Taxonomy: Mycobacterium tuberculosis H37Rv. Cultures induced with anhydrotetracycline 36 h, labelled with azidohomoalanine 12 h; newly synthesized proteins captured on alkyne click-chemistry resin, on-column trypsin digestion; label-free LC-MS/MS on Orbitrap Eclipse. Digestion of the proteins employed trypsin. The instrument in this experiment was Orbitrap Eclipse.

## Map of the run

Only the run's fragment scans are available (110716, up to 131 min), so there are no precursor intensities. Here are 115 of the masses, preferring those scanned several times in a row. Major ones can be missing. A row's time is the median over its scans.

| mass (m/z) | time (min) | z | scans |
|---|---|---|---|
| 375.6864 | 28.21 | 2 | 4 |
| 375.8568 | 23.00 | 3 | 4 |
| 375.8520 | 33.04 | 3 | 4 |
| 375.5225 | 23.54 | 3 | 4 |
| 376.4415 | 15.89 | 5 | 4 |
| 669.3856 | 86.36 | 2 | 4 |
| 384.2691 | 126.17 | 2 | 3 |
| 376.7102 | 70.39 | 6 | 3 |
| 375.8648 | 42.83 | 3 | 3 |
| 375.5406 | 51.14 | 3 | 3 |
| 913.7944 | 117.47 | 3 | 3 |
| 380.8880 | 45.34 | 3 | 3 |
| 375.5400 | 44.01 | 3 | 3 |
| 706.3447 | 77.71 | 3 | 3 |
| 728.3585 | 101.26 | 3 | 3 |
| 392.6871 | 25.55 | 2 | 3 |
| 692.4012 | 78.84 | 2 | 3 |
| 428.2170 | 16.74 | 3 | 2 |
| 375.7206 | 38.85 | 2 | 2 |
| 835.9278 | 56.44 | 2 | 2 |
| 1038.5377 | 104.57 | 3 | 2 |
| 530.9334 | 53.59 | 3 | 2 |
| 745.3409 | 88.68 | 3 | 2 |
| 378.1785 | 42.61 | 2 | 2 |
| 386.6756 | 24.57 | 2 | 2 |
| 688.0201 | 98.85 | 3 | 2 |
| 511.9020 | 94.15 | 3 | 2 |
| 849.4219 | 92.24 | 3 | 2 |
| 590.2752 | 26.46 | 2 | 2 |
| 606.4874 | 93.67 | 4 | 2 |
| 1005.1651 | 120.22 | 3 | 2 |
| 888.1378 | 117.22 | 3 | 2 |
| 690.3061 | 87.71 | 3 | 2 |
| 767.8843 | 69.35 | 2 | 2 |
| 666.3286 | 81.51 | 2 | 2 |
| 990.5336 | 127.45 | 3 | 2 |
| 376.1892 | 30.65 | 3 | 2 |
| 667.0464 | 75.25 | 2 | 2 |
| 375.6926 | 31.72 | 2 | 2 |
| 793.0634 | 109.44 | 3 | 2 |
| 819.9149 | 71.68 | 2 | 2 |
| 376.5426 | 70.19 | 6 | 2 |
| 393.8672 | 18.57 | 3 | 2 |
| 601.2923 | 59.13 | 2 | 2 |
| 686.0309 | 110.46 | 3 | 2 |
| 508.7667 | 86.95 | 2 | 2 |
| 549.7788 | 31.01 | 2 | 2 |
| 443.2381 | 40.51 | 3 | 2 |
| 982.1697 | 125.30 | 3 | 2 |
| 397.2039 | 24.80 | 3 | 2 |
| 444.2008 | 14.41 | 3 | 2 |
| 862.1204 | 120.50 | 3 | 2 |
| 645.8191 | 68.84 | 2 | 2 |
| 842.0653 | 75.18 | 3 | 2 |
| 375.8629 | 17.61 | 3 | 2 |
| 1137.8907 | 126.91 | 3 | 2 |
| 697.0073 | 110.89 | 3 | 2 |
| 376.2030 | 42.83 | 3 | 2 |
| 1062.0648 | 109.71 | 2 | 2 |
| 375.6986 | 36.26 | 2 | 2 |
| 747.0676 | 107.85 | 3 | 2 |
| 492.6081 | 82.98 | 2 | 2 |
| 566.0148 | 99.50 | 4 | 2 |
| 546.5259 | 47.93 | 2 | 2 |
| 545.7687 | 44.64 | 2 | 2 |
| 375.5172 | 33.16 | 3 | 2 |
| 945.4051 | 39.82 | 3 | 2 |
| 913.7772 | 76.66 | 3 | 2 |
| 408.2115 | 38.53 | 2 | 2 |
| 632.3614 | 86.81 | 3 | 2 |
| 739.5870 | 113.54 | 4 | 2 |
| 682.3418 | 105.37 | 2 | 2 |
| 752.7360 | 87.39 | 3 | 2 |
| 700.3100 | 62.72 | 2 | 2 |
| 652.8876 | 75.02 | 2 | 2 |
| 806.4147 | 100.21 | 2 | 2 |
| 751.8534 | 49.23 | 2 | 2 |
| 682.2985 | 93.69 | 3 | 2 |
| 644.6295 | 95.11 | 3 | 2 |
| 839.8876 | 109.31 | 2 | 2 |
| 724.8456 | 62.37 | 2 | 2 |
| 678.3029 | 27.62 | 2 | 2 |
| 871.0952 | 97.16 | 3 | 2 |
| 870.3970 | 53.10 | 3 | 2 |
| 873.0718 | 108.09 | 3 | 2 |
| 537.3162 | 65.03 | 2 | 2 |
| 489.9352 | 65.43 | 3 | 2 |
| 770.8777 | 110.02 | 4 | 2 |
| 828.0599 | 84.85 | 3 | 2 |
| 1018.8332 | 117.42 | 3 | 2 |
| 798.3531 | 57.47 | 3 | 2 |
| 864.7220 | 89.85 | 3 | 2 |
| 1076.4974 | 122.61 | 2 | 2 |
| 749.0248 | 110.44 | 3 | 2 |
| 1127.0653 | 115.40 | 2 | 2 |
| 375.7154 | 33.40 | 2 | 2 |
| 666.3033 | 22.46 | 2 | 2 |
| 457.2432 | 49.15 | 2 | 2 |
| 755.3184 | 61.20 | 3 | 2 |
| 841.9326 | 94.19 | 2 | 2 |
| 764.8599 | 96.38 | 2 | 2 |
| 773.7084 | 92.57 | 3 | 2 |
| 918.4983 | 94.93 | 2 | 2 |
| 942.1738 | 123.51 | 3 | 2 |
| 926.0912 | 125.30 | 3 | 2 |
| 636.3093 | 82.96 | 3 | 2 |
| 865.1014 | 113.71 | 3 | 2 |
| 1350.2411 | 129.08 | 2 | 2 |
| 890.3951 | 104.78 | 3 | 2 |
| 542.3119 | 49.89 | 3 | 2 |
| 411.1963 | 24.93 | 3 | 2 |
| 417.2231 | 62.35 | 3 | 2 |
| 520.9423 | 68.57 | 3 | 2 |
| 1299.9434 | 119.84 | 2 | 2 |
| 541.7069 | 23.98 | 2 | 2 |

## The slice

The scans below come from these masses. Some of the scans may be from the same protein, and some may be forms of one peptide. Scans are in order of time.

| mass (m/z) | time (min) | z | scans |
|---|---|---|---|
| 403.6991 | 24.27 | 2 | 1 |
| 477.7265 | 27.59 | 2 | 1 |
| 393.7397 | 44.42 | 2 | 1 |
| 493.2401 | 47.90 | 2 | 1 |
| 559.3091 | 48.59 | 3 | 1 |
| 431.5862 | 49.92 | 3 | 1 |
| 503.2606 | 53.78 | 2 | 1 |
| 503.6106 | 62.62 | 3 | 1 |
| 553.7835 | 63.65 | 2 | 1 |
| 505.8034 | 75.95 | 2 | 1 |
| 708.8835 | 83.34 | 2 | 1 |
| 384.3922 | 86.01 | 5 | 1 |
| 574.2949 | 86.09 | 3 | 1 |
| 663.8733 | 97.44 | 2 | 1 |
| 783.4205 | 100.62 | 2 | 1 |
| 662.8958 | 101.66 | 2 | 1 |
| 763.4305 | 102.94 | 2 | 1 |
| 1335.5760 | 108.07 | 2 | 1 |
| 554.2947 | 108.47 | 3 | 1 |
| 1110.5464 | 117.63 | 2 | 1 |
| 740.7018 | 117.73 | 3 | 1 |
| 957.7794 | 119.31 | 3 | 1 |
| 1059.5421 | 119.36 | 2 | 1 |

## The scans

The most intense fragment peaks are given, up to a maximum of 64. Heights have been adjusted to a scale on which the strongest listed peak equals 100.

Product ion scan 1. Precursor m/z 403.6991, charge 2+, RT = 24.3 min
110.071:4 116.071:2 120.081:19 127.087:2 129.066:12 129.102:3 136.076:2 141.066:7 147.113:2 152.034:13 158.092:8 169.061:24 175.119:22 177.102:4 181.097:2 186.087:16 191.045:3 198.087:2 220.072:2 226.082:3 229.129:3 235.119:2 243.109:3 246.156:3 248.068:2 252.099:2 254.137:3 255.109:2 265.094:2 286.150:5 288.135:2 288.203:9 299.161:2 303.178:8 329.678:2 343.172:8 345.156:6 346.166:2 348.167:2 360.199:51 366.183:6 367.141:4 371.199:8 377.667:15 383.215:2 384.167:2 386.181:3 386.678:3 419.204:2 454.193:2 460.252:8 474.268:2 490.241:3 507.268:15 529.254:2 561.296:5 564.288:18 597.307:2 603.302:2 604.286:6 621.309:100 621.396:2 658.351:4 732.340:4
Peaks accounted for: 175.119 [y1+ +R] | 246.156 [y2+ +A] | 303.178 [y3+ +G] | 360.199 [y4+ +G] | 507.268 [y5+ +F] | 254.137 [y5++] | 564.288 [y6+ +G] | 621.309 [y7+ +G] | 186.087 [b2+ +GQ] | 243.109 [b3+ +G] | 229.129 [y2-NH3+] | 286.150 [y3-NH3+] | 343.172 [y4-NH3+] | 490.241 [y5-NH3+] | 604.286 [y7-NH3+] | 732.340 [y8-NH3+] | 169.061 [b2-NH3+] | 226.082 [b3-NH3+] | 158.092 [a2+] | 129.066 [internal GA] | 120.081 [imm F]
Best match: GQGGFGGAR
Estimated probability: 0.99

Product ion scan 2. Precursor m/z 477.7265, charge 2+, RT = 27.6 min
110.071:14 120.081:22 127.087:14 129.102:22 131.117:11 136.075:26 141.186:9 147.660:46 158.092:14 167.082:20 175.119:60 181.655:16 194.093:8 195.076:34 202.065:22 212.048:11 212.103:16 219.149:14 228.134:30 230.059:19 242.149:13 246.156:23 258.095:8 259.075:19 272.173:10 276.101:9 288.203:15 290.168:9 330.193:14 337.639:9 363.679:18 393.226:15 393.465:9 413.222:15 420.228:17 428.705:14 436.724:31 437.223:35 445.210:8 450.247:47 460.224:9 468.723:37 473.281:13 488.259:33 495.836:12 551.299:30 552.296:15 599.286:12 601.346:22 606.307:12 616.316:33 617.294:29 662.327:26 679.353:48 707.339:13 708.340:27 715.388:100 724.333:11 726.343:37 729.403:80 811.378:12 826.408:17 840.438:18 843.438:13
Peaks accounted for: 175.119 [y1+ +R] | 246.156 [y2+ +A] | 393.226 [y3+ +F] | 450.247 [y4+ +G] | 551.299 [y5+ +T] | 679.353 [y6+ +Q] | 276.101 [b2+ +QM(ox)] | 158.092 [y1-NH3+] | 662.327 [y6-NH3+] | 212.103 [b2-CH4SO+] | 259.075 [b2-NH3+] | 468.723 [precursor-H2O++] | 120.081 [imm F]
Best match: QM(ox)QTGFAR
Estimated probability: 0.99

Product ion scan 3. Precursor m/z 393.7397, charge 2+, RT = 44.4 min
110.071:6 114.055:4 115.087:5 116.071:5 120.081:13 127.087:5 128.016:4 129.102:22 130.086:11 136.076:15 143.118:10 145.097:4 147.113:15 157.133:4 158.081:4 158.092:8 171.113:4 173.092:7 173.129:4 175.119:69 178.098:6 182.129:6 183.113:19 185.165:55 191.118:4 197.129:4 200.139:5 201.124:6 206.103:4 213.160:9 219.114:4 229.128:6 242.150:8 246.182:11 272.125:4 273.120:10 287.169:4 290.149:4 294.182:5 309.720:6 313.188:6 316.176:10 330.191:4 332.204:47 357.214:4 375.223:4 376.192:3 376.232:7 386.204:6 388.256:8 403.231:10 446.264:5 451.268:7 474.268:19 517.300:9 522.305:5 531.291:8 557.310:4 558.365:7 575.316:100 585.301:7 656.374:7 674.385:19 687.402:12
Peaks accounted for: 147.113 [y1+ +K] | 246.182 [y2+ +V] | 375.223 [y3+ +E] | 446.264 [y4+ +A] | 517.300 [y5+ +A] | 687.402 [y7+ +GL] | 130.086 [y1-NH3+] | 357.214 [y3-H2O+] | 129.102 [a2+]
Best match: VGLAAEVK
Estimated probability: 0.80
Other contenders: VAVGDVVK, 0.10
The fragments do not clearly separate these candidates.

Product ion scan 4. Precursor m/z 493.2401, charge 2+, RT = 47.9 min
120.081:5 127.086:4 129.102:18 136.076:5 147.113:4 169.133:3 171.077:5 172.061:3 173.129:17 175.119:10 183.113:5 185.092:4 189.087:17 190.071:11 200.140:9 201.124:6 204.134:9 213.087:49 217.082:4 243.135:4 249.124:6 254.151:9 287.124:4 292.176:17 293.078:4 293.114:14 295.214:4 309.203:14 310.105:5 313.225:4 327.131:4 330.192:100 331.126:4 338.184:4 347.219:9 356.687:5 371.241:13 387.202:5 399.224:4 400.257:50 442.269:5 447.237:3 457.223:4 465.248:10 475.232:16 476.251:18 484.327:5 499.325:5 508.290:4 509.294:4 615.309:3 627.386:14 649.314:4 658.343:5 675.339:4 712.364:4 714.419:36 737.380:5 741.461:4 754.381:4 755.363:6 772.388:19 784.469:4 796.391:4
Peaks accounted for: 175.119 [y1+ +R] | 387.202 [y3+ +PD] | 615.309 [y5+ +LD] | 712.364 [y6+ +P] | 356.687 [y6++]
Best match: AMAPLDPDR
Estimated probability: 0.90
Further peaks fit a co-eluting peptide: ASISGAVPVGK (2+, m/z 493.29): 147.113 [y1+] | 204.134 [y2+] | 400.257 [y4+] | 499.325 [y5+] | 627.386 [y7+] | 714.419 [y8+]

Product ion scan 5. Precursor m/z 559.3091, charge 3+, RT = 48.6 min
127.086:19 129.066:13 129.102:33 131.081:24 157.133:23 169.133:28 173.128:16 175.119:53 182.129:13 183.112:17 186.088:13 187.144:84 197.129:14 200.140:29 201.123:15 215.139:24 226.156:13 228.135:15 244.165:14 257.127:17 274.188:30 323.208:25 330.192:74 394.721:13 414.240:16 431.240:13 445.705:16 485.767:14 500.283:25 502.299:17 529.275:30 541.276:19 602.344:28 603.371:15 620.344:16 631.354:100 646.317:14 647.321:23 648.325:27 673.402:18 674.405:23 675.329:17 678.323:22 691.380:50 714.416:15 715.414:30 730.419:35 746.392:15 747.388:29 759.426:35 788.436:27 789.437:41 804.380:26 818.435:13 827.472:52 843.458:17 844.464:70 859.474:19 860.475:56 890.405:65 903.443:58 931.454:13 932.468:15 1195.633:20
Peaks accounted for: 175.119 [y1+ +R] | 431.240 [y3+ +QQ] | 631.354 [y5+ +SL] | 730.419 [y6+ +V] | 827.472 [y7+ +P] | 414.240 [y7++] | 1195.633 [y11+] | 759.426 [y14++ +PPK] | 131.081 [a2+] | 228.135 [a3+] | 323.208 [internal PPK] | 620.344 [internal PPKPAE]
Best match: SAPPKPAEAPVSLQQR
Estimated probability: 0.90

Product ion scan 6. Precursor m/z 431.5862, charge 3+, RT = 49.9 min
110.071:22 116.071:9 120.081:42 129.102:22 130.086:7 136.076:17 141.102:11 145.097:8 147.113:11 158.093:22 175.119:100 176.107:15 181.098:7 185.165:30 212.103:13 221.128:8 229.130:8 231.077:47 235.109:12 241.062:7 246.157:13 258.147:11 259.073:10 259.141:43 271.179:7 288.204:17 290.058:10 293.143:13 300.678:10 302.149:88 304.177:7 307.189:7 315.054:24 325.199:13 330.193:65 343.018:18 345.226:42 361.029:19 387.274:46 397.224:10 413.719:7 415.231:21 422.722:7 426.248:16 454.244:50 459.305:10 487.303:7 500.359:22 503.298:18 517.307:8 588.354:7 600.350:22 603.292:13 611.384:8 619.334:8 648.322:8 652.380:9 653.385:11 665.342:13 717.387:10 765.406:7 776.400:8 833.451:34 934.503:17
Peaks accounted for: 175.119 [y1+ +R] | 288.204 [y2+ +L] | 387.274 [y3+ +V] | 500.359 [y4+ +I] | 325.199 [b3+ +RPA] | 454.244 [b4+ +E] | 665.342 [b6+ +PN] | 158.093 [y1-NH3+] | 271.179 [y2-NH3+] | 307.189 [b3-H2O+] | 426.248 [a4+]
Best match: RPAEPNQIVLR
Estimated probability: 0.99
Further peaks fit a co-eluting peptide: IVFTGSTEVGKR (3+, m/z 431.91): 459.305 [y4+] | 588.354 [y5+] | 833.451 [y8+] | 934.503 [y9+]

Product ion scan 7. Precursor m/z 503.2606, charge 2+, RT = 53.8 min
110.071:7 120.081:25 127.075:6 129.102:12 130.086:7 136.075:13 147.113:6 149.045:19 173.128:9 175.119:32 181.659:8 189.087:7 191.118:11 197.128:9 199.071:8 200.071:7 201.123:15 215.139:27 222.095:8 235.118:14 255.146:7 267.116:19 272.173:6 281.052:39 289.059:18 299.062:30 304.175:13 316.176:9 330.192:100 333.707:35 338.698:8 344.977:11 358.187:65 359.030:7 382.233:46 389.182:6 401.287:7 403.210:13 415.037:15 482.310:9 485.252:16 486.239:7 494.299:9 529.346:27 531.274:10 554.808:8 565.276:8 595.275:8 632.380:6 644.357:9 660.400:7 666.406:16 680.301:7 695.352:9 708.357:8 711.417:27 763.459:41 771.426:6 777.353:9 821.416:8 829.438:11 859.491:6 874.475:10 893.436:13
Peaks accounted for: 175.119 [y1+ +R] | 272.173 [y2+ +P] | 482.310 [y4+ +PI] | 711.417 [y7+ +GTA] | 874.475 [y8+ +Y] | 255.146 [y2-NH3+] | 267.116 [a2+] | 136.075 [imm Y]
Best match: MYGTAPIPR
Estimated probability: 0.90
Further peaks fit a co-eluting peptide: ELPHQLLR (2+, m/z 503.30): 401.287 [y3+] | 529.346 [y4+] | 666.406 [y5+] | 763.459 [y6+]

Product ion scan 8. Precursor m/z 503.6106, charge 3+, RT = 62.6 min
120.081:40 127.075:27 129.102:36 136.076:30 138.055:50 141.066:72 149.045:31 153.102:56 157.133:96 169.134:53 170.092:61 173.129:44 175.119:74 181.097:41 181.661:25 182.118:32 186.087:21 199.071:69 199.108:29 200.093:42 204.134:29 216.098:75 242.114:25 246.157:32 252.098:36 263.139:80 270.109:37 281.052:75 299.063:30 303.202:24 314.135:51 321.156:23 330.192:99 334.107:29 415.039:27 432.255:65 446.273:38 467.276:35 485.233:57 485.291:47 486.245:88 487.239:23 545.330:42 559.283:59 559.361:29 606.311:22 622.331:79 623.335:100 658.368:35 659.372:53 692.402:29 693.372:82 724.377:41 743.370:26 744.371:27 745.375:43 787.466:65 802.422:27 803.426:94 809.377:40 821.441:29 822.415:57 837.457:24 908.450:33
Peaks accounted for: 175.119 [y1+ +R] | 246.157 [y2+ +A] | 181.097 [y3++ +D] | 559.283 [y5+ +PT] | 724.377 [b8+] | 837.457 [b9+ +I] | 623.335 [b13-H2O++]
Best match: RDPAAAAAILPTDAR
Estimated probability: 0.90

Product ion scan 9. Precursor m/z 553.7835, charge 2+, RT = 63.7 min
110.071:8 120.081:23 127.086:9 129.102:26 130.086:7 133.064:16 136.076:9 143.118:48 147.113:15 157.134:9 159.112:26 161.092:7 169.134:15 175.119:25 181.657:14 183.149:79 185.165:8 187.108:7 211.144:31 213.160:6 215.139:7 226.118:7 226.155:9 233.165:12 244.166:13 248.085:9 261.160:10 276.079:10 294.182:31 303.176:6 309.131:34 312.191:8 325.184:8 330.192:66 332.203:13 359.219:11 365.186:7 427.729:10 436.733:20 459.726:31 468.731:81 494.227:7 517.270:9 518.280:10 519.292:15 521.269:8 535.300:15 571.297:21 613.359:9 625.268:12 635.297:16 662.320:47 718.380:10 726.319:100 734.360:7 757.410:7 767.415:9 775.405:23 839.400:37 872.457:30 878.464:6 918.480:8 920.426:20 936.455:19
Peaks accounted for: 147.113 [y1+ +K] | 365.186 [y3+ +M(ox)A] | 494.227 [y4+ +E] | 625.268 [y5+ +M] | 726.319 [y6+ +T] | 839.400 [y7+ +L] | 936.455 [y8+ +P] | 468.731 [y8++] | 129.102 [y1-H2O+] | 130.086 [y1-NH3+] | 662.320 [y6-CH4SO+] | 775.405 [y7-CH4SO+] | 872.457 [y8-CH4SO+] | 436.733 [y8-CH4SO++] | 459.726 [y8-H2O++] | 143.118 [a2+] | 294.182 [internal PLT-H2O] | 312.191 [internal PLT]
Best match: GIPLTMEM(ox)AK
Estimated probability: 0.99

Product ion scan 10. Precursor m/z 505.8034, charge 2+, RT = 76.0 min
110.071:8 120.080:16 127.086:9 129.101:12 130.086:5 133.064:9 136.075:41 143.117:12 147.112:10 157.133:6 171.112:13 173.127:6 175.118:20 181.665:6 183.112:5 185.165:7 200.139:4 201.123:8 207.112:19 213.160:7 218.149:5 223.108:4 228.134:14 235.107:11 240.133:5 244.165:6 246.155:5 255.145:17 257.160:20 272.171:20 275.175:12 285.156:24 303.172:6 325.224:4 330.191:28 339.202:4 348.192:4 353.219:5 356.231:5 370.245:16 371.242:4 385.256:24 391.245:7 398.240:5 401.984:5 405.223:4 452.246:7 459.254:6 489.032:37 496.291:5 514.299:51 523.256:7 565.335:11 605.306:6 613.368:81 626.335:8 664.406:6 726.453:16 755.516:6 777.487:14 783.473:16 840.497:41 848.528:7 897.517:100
Peaks accounted for: 175.118 [y1+ +R] | 272.171 [y2+ +P] | 385.256 [y3+ +I] | 514.299 [y4+ +E] | 613.368 [y5+ +V] | 726.453 [y6+ +L] | 783.473 [y7+ +G] | 840.497 [y8+ +G] | 897.517 [y9+ +G] | 171.112 [b2+ +LG] | 228.134 [b3+ +G] | 285.156 [b4+ +G] | 398.240 [b5+ +L] | 255.145 [y2-NH3+] | 496.291 [y4-H2O+] | 143.117 [a2+] | 200.139 [a3+] | 257.160 [a4+] | 370.245 [a5+] | 185.165 [internal LV-CO] | 213.160 [internal LV]
Best match: LGGGLVEIPR
Estimated probability: 0.99

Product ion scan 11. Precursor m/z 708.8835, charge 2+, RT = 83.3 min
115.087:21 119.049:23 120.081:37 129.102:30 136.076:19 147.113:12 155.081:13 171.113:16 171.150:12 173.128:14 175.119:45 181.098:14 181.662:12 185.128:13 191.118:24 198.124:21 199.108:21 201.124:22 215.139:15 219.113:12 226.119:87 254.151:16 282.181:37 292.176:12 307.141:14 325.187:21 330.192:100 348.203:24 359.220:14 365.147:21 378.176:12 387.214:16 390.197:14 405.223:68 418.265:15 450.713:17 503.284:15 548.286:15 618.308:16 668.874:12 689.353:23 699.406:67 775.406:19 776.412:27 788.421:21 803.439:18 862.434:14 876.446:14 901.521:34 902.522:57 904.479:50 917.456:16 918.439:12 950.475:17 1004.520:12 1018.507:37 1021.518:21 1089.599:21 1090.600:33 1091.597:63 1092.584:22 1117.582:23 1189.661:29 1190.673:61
Peaks accounted for: 147.113 [y1+ +K] | 390.197 [y3+ +QD] | 503.284 [y4+ +I] | 618.308 [y5+ +D] | 689.353 [y6+ +A] | 788.421 [y7+ +V] | 917.456 [y8+ +E] | 1018.507 [y9+ +T] | 1117.582 [y10+ +V] | 201.124 [b2+ +LS] | 129.102 [y1-H2O+] | 450.713 [y8-NH3++] | 282.181 [b3-H2O+] | 173.128 [a2+]
Best match: LSVVTEVADIQDK
Estimated probability: 0.99

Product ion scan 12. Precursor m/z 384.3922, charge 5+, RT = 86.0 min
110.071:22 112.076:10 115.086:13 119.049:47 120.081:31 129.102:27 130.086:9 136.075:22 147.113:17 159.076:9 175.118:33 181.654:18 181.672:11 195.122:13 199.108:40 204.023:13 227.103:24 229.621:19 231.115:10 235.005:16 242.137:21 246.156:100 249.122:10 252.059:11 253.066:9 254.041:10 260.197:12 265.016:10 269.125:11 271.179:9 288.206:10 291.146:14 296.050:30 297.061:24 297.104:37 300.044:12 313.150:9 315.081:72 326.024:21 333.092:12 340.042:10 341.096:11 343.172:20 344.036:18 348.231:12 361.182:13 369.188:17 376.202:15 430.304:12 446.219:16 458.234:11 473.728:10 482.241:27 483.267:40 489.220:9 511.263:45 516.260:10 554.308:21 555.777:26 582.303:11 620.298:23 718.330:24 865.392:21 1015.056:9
Peaks accounted for: 175.118 [y1+ +R] | 246.156 [y2+ +A] | 361.182 [y3+ +D] | 458.234 [y4+ +P] | 229.621 [y4++] | 376.202 [y6++ +RH] | 482.241 [y8++ +PD] | 555.777 [y9++ +F] | 620.298 [y10++ +E] | 446.219 [y11+++ +P] | 343.172 [b3+ +GER] | 511.263 [b5+ +PA] | 582.303 [b6+ +A] | 473.728 [y8-NH3++] | 159.076 [a2+] | 483.267 [a5+] | 554.308 [a6+] | 369.188 [internal PDR] | 516.260 [internal FPDR] | 718.330 [internal PDRHPD] | 110.071 [imm H] | 120.081 [imm F]
Best match: GERPAAPEFPDRHPDAR
Estimated probability: 0.99

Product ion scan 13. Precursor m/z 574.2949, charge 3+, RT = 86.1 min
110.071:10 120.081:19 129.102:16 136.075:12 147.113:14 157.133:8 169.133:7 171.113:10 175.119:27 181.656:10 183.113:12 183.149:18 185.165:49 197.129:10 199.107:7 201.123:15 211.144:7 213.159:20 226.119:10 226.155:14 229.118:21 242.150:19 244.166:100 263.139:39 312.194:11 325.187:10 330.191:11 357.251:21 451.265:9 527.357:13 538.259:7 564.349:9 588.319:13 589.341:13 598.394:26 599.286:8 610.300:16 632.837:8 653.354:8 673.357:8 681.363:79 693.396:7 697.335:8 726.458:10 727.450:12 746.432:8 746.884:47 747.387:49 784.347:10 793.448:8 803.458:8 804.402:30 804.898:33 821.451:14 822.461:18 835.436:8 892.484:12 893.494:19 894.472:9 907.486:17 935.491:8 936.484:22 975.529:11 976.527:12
Peaks accounted for: 175.119 [y1+ +R] | 451.265 [y3+ +IY] | 564.349 [y4+ +L] | 632.837 [y10++] | 681.363 [y11++ +P] | 746.884 [y12++ +M] | 804.402 [y13++ +D] | 229.118 [b2+ +ID] | 697.335 [b6-NH3+] | 201.123 [a2+] | 136.075 [imm Y] | 747.387 [y12++ M+1] | 804.898 [y13++ M+1]
Best match: IDMPTREDQALIYR
Estimated probability: 0.99
Further peaks fit a co-eluting peptide: VLLAHTDAATQAAVLPK (3+, m/z 573.67): 147.113 [y1+] | 213.159 [b2+] | 244.166 [y2+] | 357.251 [y3+] | 527.357 [y5+] | 598.394 [y6+] | 821.451 [b8+] | 892.484 [b9+]

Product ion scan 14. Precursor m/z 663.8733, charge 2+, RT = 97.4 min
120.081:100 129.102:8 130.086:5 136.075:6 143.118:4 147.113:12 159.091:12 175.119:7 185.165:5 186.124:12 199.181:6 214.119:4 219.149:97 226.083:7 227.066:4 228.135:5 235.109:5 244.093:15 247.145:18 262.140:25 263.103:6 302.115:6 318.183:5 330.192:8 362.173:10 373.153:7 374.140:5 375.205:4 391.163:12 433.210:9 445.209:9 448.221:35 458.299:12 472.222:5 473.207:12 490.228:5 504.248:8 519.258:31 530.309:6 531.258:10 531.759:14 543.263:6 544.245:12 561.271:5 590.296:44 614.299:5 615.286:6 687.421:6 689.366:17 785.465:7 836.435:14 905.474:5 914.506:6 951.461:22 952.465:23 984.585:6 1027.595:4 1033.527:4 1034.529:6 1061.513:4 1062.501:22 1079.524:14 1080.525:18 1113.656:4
Peaks accounted for: 175.119 [y1+ +R] | 530.309 [y6+] | 785.465 [y9+ +AAL] | 914.506 [y10+ +E] | 1027.595 [y11+ +I]
Best match: DAIIEAALGAGGIR
Estimated probability: 0.90
Further peaks fit a co-eluting peptide: FVQDFVAAWDK (2+, m/z 663.33): 147.113 [y1+] | 247.145 [b2+] | 262.140 [y2+] | 375.205 [b3+] | 448.221 [y3+] | 490.228 [b4+] | 519.258 [y4+] | 590.296 [y5+] | 689.366 [y6+] | 836.435 [y7+] | 951.461 [y8+] | 1079.524 [y9+]

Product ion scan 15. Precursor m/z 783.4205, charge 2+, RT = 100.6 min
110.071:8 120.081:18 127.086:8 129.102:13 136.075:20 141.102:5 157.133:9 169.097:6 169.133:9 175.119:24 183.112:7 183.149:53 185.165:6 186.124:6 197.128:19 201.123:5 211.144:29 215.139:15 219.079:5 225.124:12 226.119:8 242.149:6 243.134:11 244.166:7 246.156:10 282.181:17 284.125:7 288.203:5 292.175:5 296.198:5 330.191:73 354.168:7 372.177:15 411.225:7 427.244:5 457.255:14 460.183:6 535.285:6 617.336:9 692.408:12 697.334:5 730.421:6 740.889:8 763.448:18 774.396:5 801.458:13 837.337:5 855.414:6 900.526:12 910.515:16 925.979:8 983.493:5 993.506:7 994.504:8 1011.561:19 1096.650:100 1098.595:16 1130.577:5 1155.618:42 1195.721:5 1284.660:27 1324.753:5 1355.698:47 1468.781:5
Peaks accounted for: 175.119 [y1+ +R] | 692.408 [y6+] | 763.448 [y7+ +A] | 910.515 [y8+ +F] | 1011.561 [y9+ +T] | 1098.595 [y10+ +S] | 1155.618 [y11+ +G] | 1284.660 [y12+ +E] | 1355.698 [y13+ +A] | 1468.781 [y14+ +L] | 211.144 [b2+ +PL] | 282.181 [b3+ +A] | 411.225 [b4+ +E] | 183.149 [a2+] | 120.081 [imm F]
Best match: PLAEGSTFAGFTIVR
Estimated probability: 0.99

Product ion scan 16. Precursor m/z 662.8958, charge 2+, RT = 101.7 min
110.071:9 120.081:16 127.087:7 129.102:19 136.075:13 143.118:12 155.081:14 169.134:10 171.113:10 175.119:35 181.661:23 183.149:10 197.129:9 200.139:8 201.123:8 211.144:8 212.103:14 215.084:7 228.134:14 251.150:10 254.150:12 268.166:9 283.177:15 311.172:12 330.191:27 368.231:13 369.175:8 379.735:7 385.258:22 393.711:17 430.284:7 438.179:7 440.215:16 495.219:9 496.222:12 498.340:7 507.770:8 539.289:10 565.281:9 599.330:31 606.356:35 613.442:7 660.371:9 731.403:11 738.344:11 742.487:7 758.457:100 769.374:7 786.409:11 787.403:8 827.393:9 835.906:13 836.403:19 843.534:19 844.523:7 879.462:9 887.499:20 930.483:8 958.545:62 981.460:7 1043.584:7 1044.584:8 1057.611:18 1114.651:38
Peaks accounted for: 175.119 [y1+ +R] | 613.442 [y5+] | 742.487 [y6+ +E] | 843.534 [y7+ +T] | 958.545 [y8+ +D] | 1057.611 [y9+ +V] | 1114.651 [y10+ +G] | 606.356 [y11++ +P] | 211.144 [b2+ +LP] | 268.166 [b3+ +G] | 183.149 [a2+] | 254.150 [internal PGV] | 369.175 [internal PGVD]
Best match: LPGVDTELVILR
Estimated probability: 0.99
Further peaks fit a co-eluting peptide: VQTAITMGQVAEPYLPLR (3+, m/z 663.03): 228.134 [b2+] | 385.258 [y3+] | 498.340 [y4+] | 758.457 [y6+] | 887.499 [y7+]

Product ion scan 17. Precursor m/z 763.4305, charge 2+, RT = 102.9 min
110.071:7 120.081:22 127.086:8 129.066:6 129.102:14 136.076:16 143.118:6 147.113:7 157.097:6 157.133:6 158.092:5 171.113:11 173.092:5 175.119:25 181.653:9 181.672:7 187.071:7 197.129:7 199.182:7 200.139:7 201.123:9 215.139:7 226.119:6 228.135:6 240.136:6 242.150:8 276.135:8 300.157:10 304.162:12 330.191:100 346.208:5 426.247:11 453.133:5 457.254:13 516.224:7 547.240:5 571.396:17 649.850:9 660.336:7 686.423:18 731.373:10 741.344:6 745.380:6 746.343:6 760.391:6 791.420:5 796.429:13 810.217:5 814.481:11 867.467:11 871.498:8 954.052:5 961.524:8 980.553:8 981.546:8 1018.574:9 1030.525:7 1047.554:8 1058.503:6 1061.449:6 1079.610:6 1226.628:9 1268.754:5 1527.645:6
Peaks accounted for: 175.119 [y1+ +R] | 426.247 [y4+ +PGP] | 796.429 [y8+] | 867.467 [y9+ +A] | 980.553 [y10+ +L] | 1079.610 [y11+ +V] | 171.113 [b2+ +VA] | 158.092 [y1-NH3+] | 143.118 [a2+] | 120.081 [imm F]
Best match: VAFQVLAGLAEPGPR as its M+1 isotope
Estimated probability: 0.99

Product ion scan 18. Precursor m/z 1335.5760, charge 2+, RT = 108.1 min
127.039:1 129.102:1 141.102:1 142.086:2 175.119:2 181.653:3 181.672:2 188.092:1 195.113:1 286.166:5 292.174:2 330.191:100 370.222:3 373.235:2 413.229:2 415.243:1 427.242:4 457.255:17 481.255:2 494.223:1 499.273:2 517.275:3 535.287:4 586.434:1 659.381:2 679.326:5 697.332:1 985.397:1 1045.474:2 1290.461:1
Peaks accounted for: nothing assigned
Best match: not identified

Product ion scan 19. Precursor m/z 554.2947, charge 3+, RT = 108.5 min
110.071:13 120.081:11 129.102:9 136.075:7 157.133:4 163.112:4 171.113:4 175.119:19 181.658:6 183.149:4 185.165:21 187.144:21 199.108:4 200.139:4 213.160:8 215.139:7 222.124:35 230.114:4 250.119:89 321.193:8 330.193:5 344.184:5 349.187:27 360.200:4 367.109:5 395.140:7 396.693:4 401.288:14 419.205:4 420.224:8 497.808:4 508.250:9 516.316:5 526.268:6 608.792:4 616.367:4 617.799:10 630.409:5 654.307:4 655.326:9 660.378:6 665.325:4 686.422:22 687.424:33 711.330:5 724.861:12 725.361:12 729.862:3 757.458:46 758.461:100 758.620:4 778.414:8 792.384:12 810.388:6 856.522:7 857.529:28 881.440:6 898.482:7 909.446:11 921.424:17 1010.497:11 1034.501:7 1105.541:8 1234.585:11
Peaks accounted for: 175.119 [y1+ +R] | 508.250 [y4+ +GFE] | 655.326 [y5+ +F] | 792.384 [y6+ +H] | 396.693 [y6++] | 921.424 [y7+ +E] | 1034.501 [y8+ +I] | 1105.541 [y9+ +A] | 1234.585 [y10+ +E] | 617.799 [y10++] | 724.861 [y12++ +TI] | 213.160 [b2+ +IV] | 608.792 [y10-H2O++] | 665.325 [y11-H2O++] | 185.165 [a2+] | 344.184 [internal TIE] | 110.071 [imm H] | 120.081 [imm F] | 725.361 [y12++ M+1]
Best match: IVTIEAIEHFGFER
Estimated probability: 0.99

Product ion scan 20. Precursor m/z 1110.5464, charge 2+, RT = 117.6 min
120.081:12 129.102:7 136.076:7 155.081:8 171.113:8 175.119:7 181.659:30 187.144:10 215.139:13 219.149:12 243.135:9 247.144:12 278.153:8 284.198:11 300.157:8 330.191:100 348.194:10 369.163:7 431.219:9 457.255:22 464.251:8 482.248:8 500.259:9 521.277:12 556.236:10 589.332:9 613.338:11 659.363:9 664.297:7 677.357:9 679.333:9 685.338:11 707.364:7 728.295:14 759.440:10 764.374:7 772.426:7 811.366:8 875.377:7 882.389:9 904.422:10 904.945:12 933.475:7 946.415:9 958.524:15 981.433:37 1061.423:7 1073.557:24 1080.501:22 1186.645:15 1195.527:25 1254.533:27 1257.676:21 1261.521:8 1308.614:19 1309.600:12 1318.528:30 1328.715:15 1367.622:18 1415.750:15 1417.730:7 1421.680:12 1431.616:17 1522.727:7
Peaks accounted for: 278.153 [y2+ +MK] | 464.251 [y4+ +SV] | 521.277 [y5+ +G] | 707.364 [y6+ +W] | 764.374 [y7+ +G] | 981.433 [y9+ +GC(cam)] | 1080.501 [y10+ +V] | 1195.527 [y11+ +D] | 1308.614 [y12+ +L] | 1421.680 [y13+ +L] | 1522.727 [y14+ +T] | 904.422 [y17++ +PGM] | 171.113 [b2+ +LG] | 284.198 [b3+ +L] | 129.102 [y1-H2O+] | 300.157 [internal GLE] | 613.338 [internal PGMTLL]
Best match: LGLEPGMTLLDVGC(cam)GWGSVMK
Estimated probability: 0.99
Further peaks fit a co-eluting peptide: FVTLTDILGAEDAFGDM(ox)DFK (2+, m/z 1111.02): 247.144 [b2+] | 348.194 [b3+] | 728.295 [y6+] | 1061.423 [y9+] | 1318.528 [y12+] | 1431.616 [y13+]

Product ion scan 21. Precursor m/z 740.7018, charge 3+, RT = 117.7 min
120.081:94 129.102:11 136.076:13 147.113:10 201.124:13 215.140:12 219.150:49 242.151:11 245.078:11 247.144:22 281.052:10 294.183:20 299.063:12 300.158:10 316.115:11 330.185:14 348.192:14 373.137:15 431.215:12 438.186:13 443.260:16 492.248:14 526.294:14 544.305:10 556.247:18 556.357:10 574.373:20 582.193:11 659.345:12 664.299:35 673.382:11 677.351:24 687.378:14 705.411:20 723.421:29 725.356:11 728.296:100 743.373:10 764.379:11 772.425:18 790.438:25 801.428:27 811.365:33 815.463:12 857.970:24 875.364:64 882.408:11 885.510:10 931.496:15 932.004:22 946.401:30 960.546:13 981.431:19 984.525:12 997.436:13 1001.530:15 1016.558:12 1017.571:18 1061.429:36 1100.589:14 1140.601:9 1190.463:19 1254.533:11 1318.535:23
Peaks accounted for: 147.113 [y1+ +K] | 764.379 [y7+] | 981.431 [y9+ +GC(cam)] | 1140.601 [b11+] | 129.102 [y1-H2O+]
Best match: LGLEPGMTLLDVGC(cam)GWGSVMK
Estimated probability: 0.60
Further peaks fit a co-eluting peptide: FVTLTDILGAEDAFGDM(ox)DFK (3+, m/z 741.02): 247.144 [b2+] | 294.183 [y2+] | 348.192 [b3+] | 556.247 [y4+] | 677.351 [b6+] | 728.296 [y6+] | 790.438 [b7+] | 875.364 [y7+] | 946.401 [y8+] | 960.546 [b9+] | 1061.429 [y9+] | 1190.463 [y10+]

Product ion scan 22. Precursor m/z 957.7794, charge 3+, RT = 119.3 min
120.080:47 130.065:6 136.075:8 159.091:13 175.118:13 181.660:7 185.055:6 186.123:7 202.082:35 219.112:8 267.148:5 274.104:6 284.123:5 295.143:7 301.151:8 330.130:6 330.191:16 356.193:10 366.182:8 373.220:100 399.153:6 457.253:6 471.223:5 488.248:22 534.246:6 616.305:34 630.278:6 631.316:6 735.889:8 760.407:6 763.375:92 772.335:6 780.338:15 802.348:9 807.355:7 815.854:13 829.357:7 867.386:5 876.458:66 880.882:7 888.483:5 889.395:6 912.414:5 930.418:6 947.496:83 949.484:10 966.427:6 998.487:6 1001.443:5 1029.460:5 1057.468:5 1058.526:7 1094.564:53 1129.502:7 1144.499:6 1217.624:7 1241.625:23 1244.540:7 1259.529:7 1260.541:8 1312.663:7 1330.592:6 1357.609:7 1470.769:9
Peaks accounted for: 175.118 [y1+ +R] | 373.220 [y3+ +PT] | 488.248 [y4+ +D] | 616.305 [y5+ +Q] | 763.375 [y6+ +F] | 876.458 [y7+ +L] | 947.496 [y8+ +A] | 1094.564 [y9+ +F] | 1241.625 [y10+ +F] | 1312.663 [y11+ +A] | 202.082 [b2+ +SN] | 301.151 [b3+ +V] | 630.278 [b6+ +DDV] | 829.357 [b8+ +QA] | 966.427 [b9+ +H] | 1129.502 [b10+ +Y] | 1244.540 [b11+ +D] | 1357.609 [b12+ +L] | 780.338 [b14++ +SD] | 815.854 [b15++ +A] | 889.395 [b16++ +F] | 356.193 [y3-NH3+] | 471.223 [y4-NH3+] | 185.055 [b2-NH3+] | 284.123 [b3-NH3+] | 399.153 [b4-NH3+] | 807.355 [b15-NH3++] | 880.882 [b16-NH3++] | 219.112 [internal AF] | 267.148 [internal FF-CO] | 274.104 [internal SDA] | 295.143 [internal FF] | 330.130 [internal VDD] | 366.182 [internal AFF] | 120.080 [imm F] | 136.075 [imm Y]
Best match: SNVDDVQAHYDLSDAFFALFQDPTR
Estimated probability: 0.99

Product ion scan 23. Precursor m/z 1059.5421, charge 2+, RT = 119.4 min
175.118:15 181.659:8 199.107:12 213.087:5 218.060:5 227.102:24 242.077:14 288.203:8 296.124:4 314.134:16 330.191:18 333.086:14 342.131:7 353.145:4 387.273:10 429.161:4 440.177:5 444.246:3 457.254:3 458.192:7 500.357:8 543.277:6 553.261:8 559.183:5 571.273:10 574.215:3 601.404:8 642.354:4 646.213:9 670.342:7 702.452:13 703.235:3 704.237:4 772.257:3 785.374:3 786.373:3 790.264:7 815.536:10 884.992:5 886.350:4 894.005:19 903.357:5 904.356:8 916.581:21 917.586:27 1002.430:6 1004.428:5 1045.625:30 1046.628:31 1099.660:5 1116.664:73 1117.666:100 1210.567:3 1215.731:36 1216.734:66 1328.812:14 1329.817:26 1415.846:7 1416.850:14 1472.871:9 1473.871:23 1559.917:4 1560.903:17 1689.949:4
Peaks accounted for: 175.118 [y1+ +R] | 288.203 [y2+ +L] | 387.273 [y3+ +V] | 500.357 [y4+ +L] | 601.404 [y5+ +T] | 702.452 [y6+ +T] | 815.536 [y7+ +L] | 916.581 [y8+ +T] | 1045.625 [y9+ +E] | 1116.664 [y10+ +A] | 1215.731 [y11+ +V] | 1328.812 [y12+ +L] | 1415.846 [y13+ +S] | 1472.871 [y14+ +G] | 218.060 [b2+ +GC(cam)] | 333.086 [b3+ +D] | 559.183 [b5+ +PE] | 646.213 [b6+ +S] | 703.235 [b7+ +G] | 790.264 [b8+ +S] | 903.357 [b9+ +L] | 1002.430 [b10+ +V] | 884.992 [y17-NH3++] | 772.257 [b8-H2O+] | 296.124 [internal PES-H2O] | 314.134 [internal PES] | 342.131 [internal DPE] | 429.161 [internal DPES] | 458.192 [internal PESGS] | 571.273 [internal PESGSL] | 1046.628 [y9+ M+1] | 1117.666 [y10+ M+1]
Best match: GC(cam)DPESGSLVAETLTTLVLR
Estimated probability: 0.99

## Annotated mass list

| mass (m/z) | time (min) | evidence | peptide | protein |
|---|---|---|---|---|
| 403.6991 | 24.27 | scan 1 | GQGGFGGAR | htdY |
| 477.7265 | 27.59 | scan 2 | QM(ox)QTGFAR | nuoL |
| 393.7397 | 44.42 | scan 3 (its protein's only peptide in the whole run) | VGLAAEVK (uncertain) | dnaQ, if the peptide is right (rests on one peptide) |
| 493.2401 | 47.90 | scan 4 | AMAPLDPDR | zwf1 |
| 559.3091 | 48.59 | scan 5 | SAPPKPAEAPVSLQQR | hns |
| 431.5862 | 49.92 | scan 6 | RPAEPNQIVLR | zwf1 |
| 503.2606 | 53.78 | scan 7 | MYGTAPIPR | nuoL |
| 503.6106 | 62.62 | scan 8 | RDPAAAAAILPTDAR | miaA |
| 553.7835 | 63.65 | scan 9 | GIPLTMEM(ox)AK | mmaA3 |
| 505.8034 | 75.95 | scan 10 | LGGGLVEIPR | pknG |
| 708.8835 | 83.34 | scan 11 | LSVVTEVADIQDK | htdY |
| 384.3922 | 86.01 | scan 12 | GERPAAPEFPDRHPDAR | htdY |
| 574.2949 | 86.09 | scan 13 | IDMPTREDQALIYR | htdY |
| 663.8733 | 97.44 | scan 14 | DAIIEAALGAGGIR | nuoL |
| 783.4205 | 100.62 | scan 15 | PLAEGSTFAGFTIVR | pknF |
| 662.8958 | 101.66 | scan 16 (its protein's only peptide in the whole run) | LPGVDTELVILR | Conserved protein (O53749) (rests on one peptide) |
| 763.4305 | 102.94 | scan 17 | VAFQVLAGLAEPGPR as its M+1 isotope | a variant or close relative of miaA |
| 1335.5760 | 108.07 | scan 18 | not assigned | - |
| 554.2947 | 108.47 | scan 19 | IVTIEAIEHFGFER | mmaA3 |
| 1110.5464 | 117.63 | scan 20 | LGLEPGMTLLDVGC(cam)GWGSVMK | mmaA3 |
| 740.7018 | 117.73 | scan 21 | LGLEPGMTLLDVGC(cam)GWGSVMK (uncertain) | mmaA3, if the peptide is right |
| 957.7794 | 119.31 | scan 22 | SNVDDVQAHYDLSDAFFALFQDPTR | mmaA3 |
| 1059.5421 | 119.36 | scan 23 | GC(cam)DPESGSLVAETLTTLVLR | htdY |

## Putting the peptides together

- Scans 1, 11, 12, 13 and 23: 5 peptides of 3-hydroxyacyl-thioester dehydratase Y (htdY, I6YBZ8). These scans cover residues 97-109 and 123-182 of its 290 residues.
- Scans 2, 7 and 14: 3 peptides of NADH-quinone oxidoreductase subunit L (nuoL, P9WIW1). These scans cover residues 405-418, 529-537 and 603-610 of its 633 residues.
- Scans 4 and 6: 2 peptides of Glucose-6-phosphate 1-dehydrogenase 1 (zwf1, P9WN71). These scans cover residues 264-272 and 345-355 of its 466 residues.
- Scans 8 and 17: 2 peptides of tRNA dimethylallyltransferase (miaA, A0A655IPS6) or of its close relatives.
- Scans 9, 19, 20 and 22: 4 peptides of Methoxy mycolic acid synthase MmaA3 (mmaA3, P0CH91). These scans cover residues 13-37, 66-86, 139-152 and 187-196 of its 293 residues. Scan 21 may belong here too.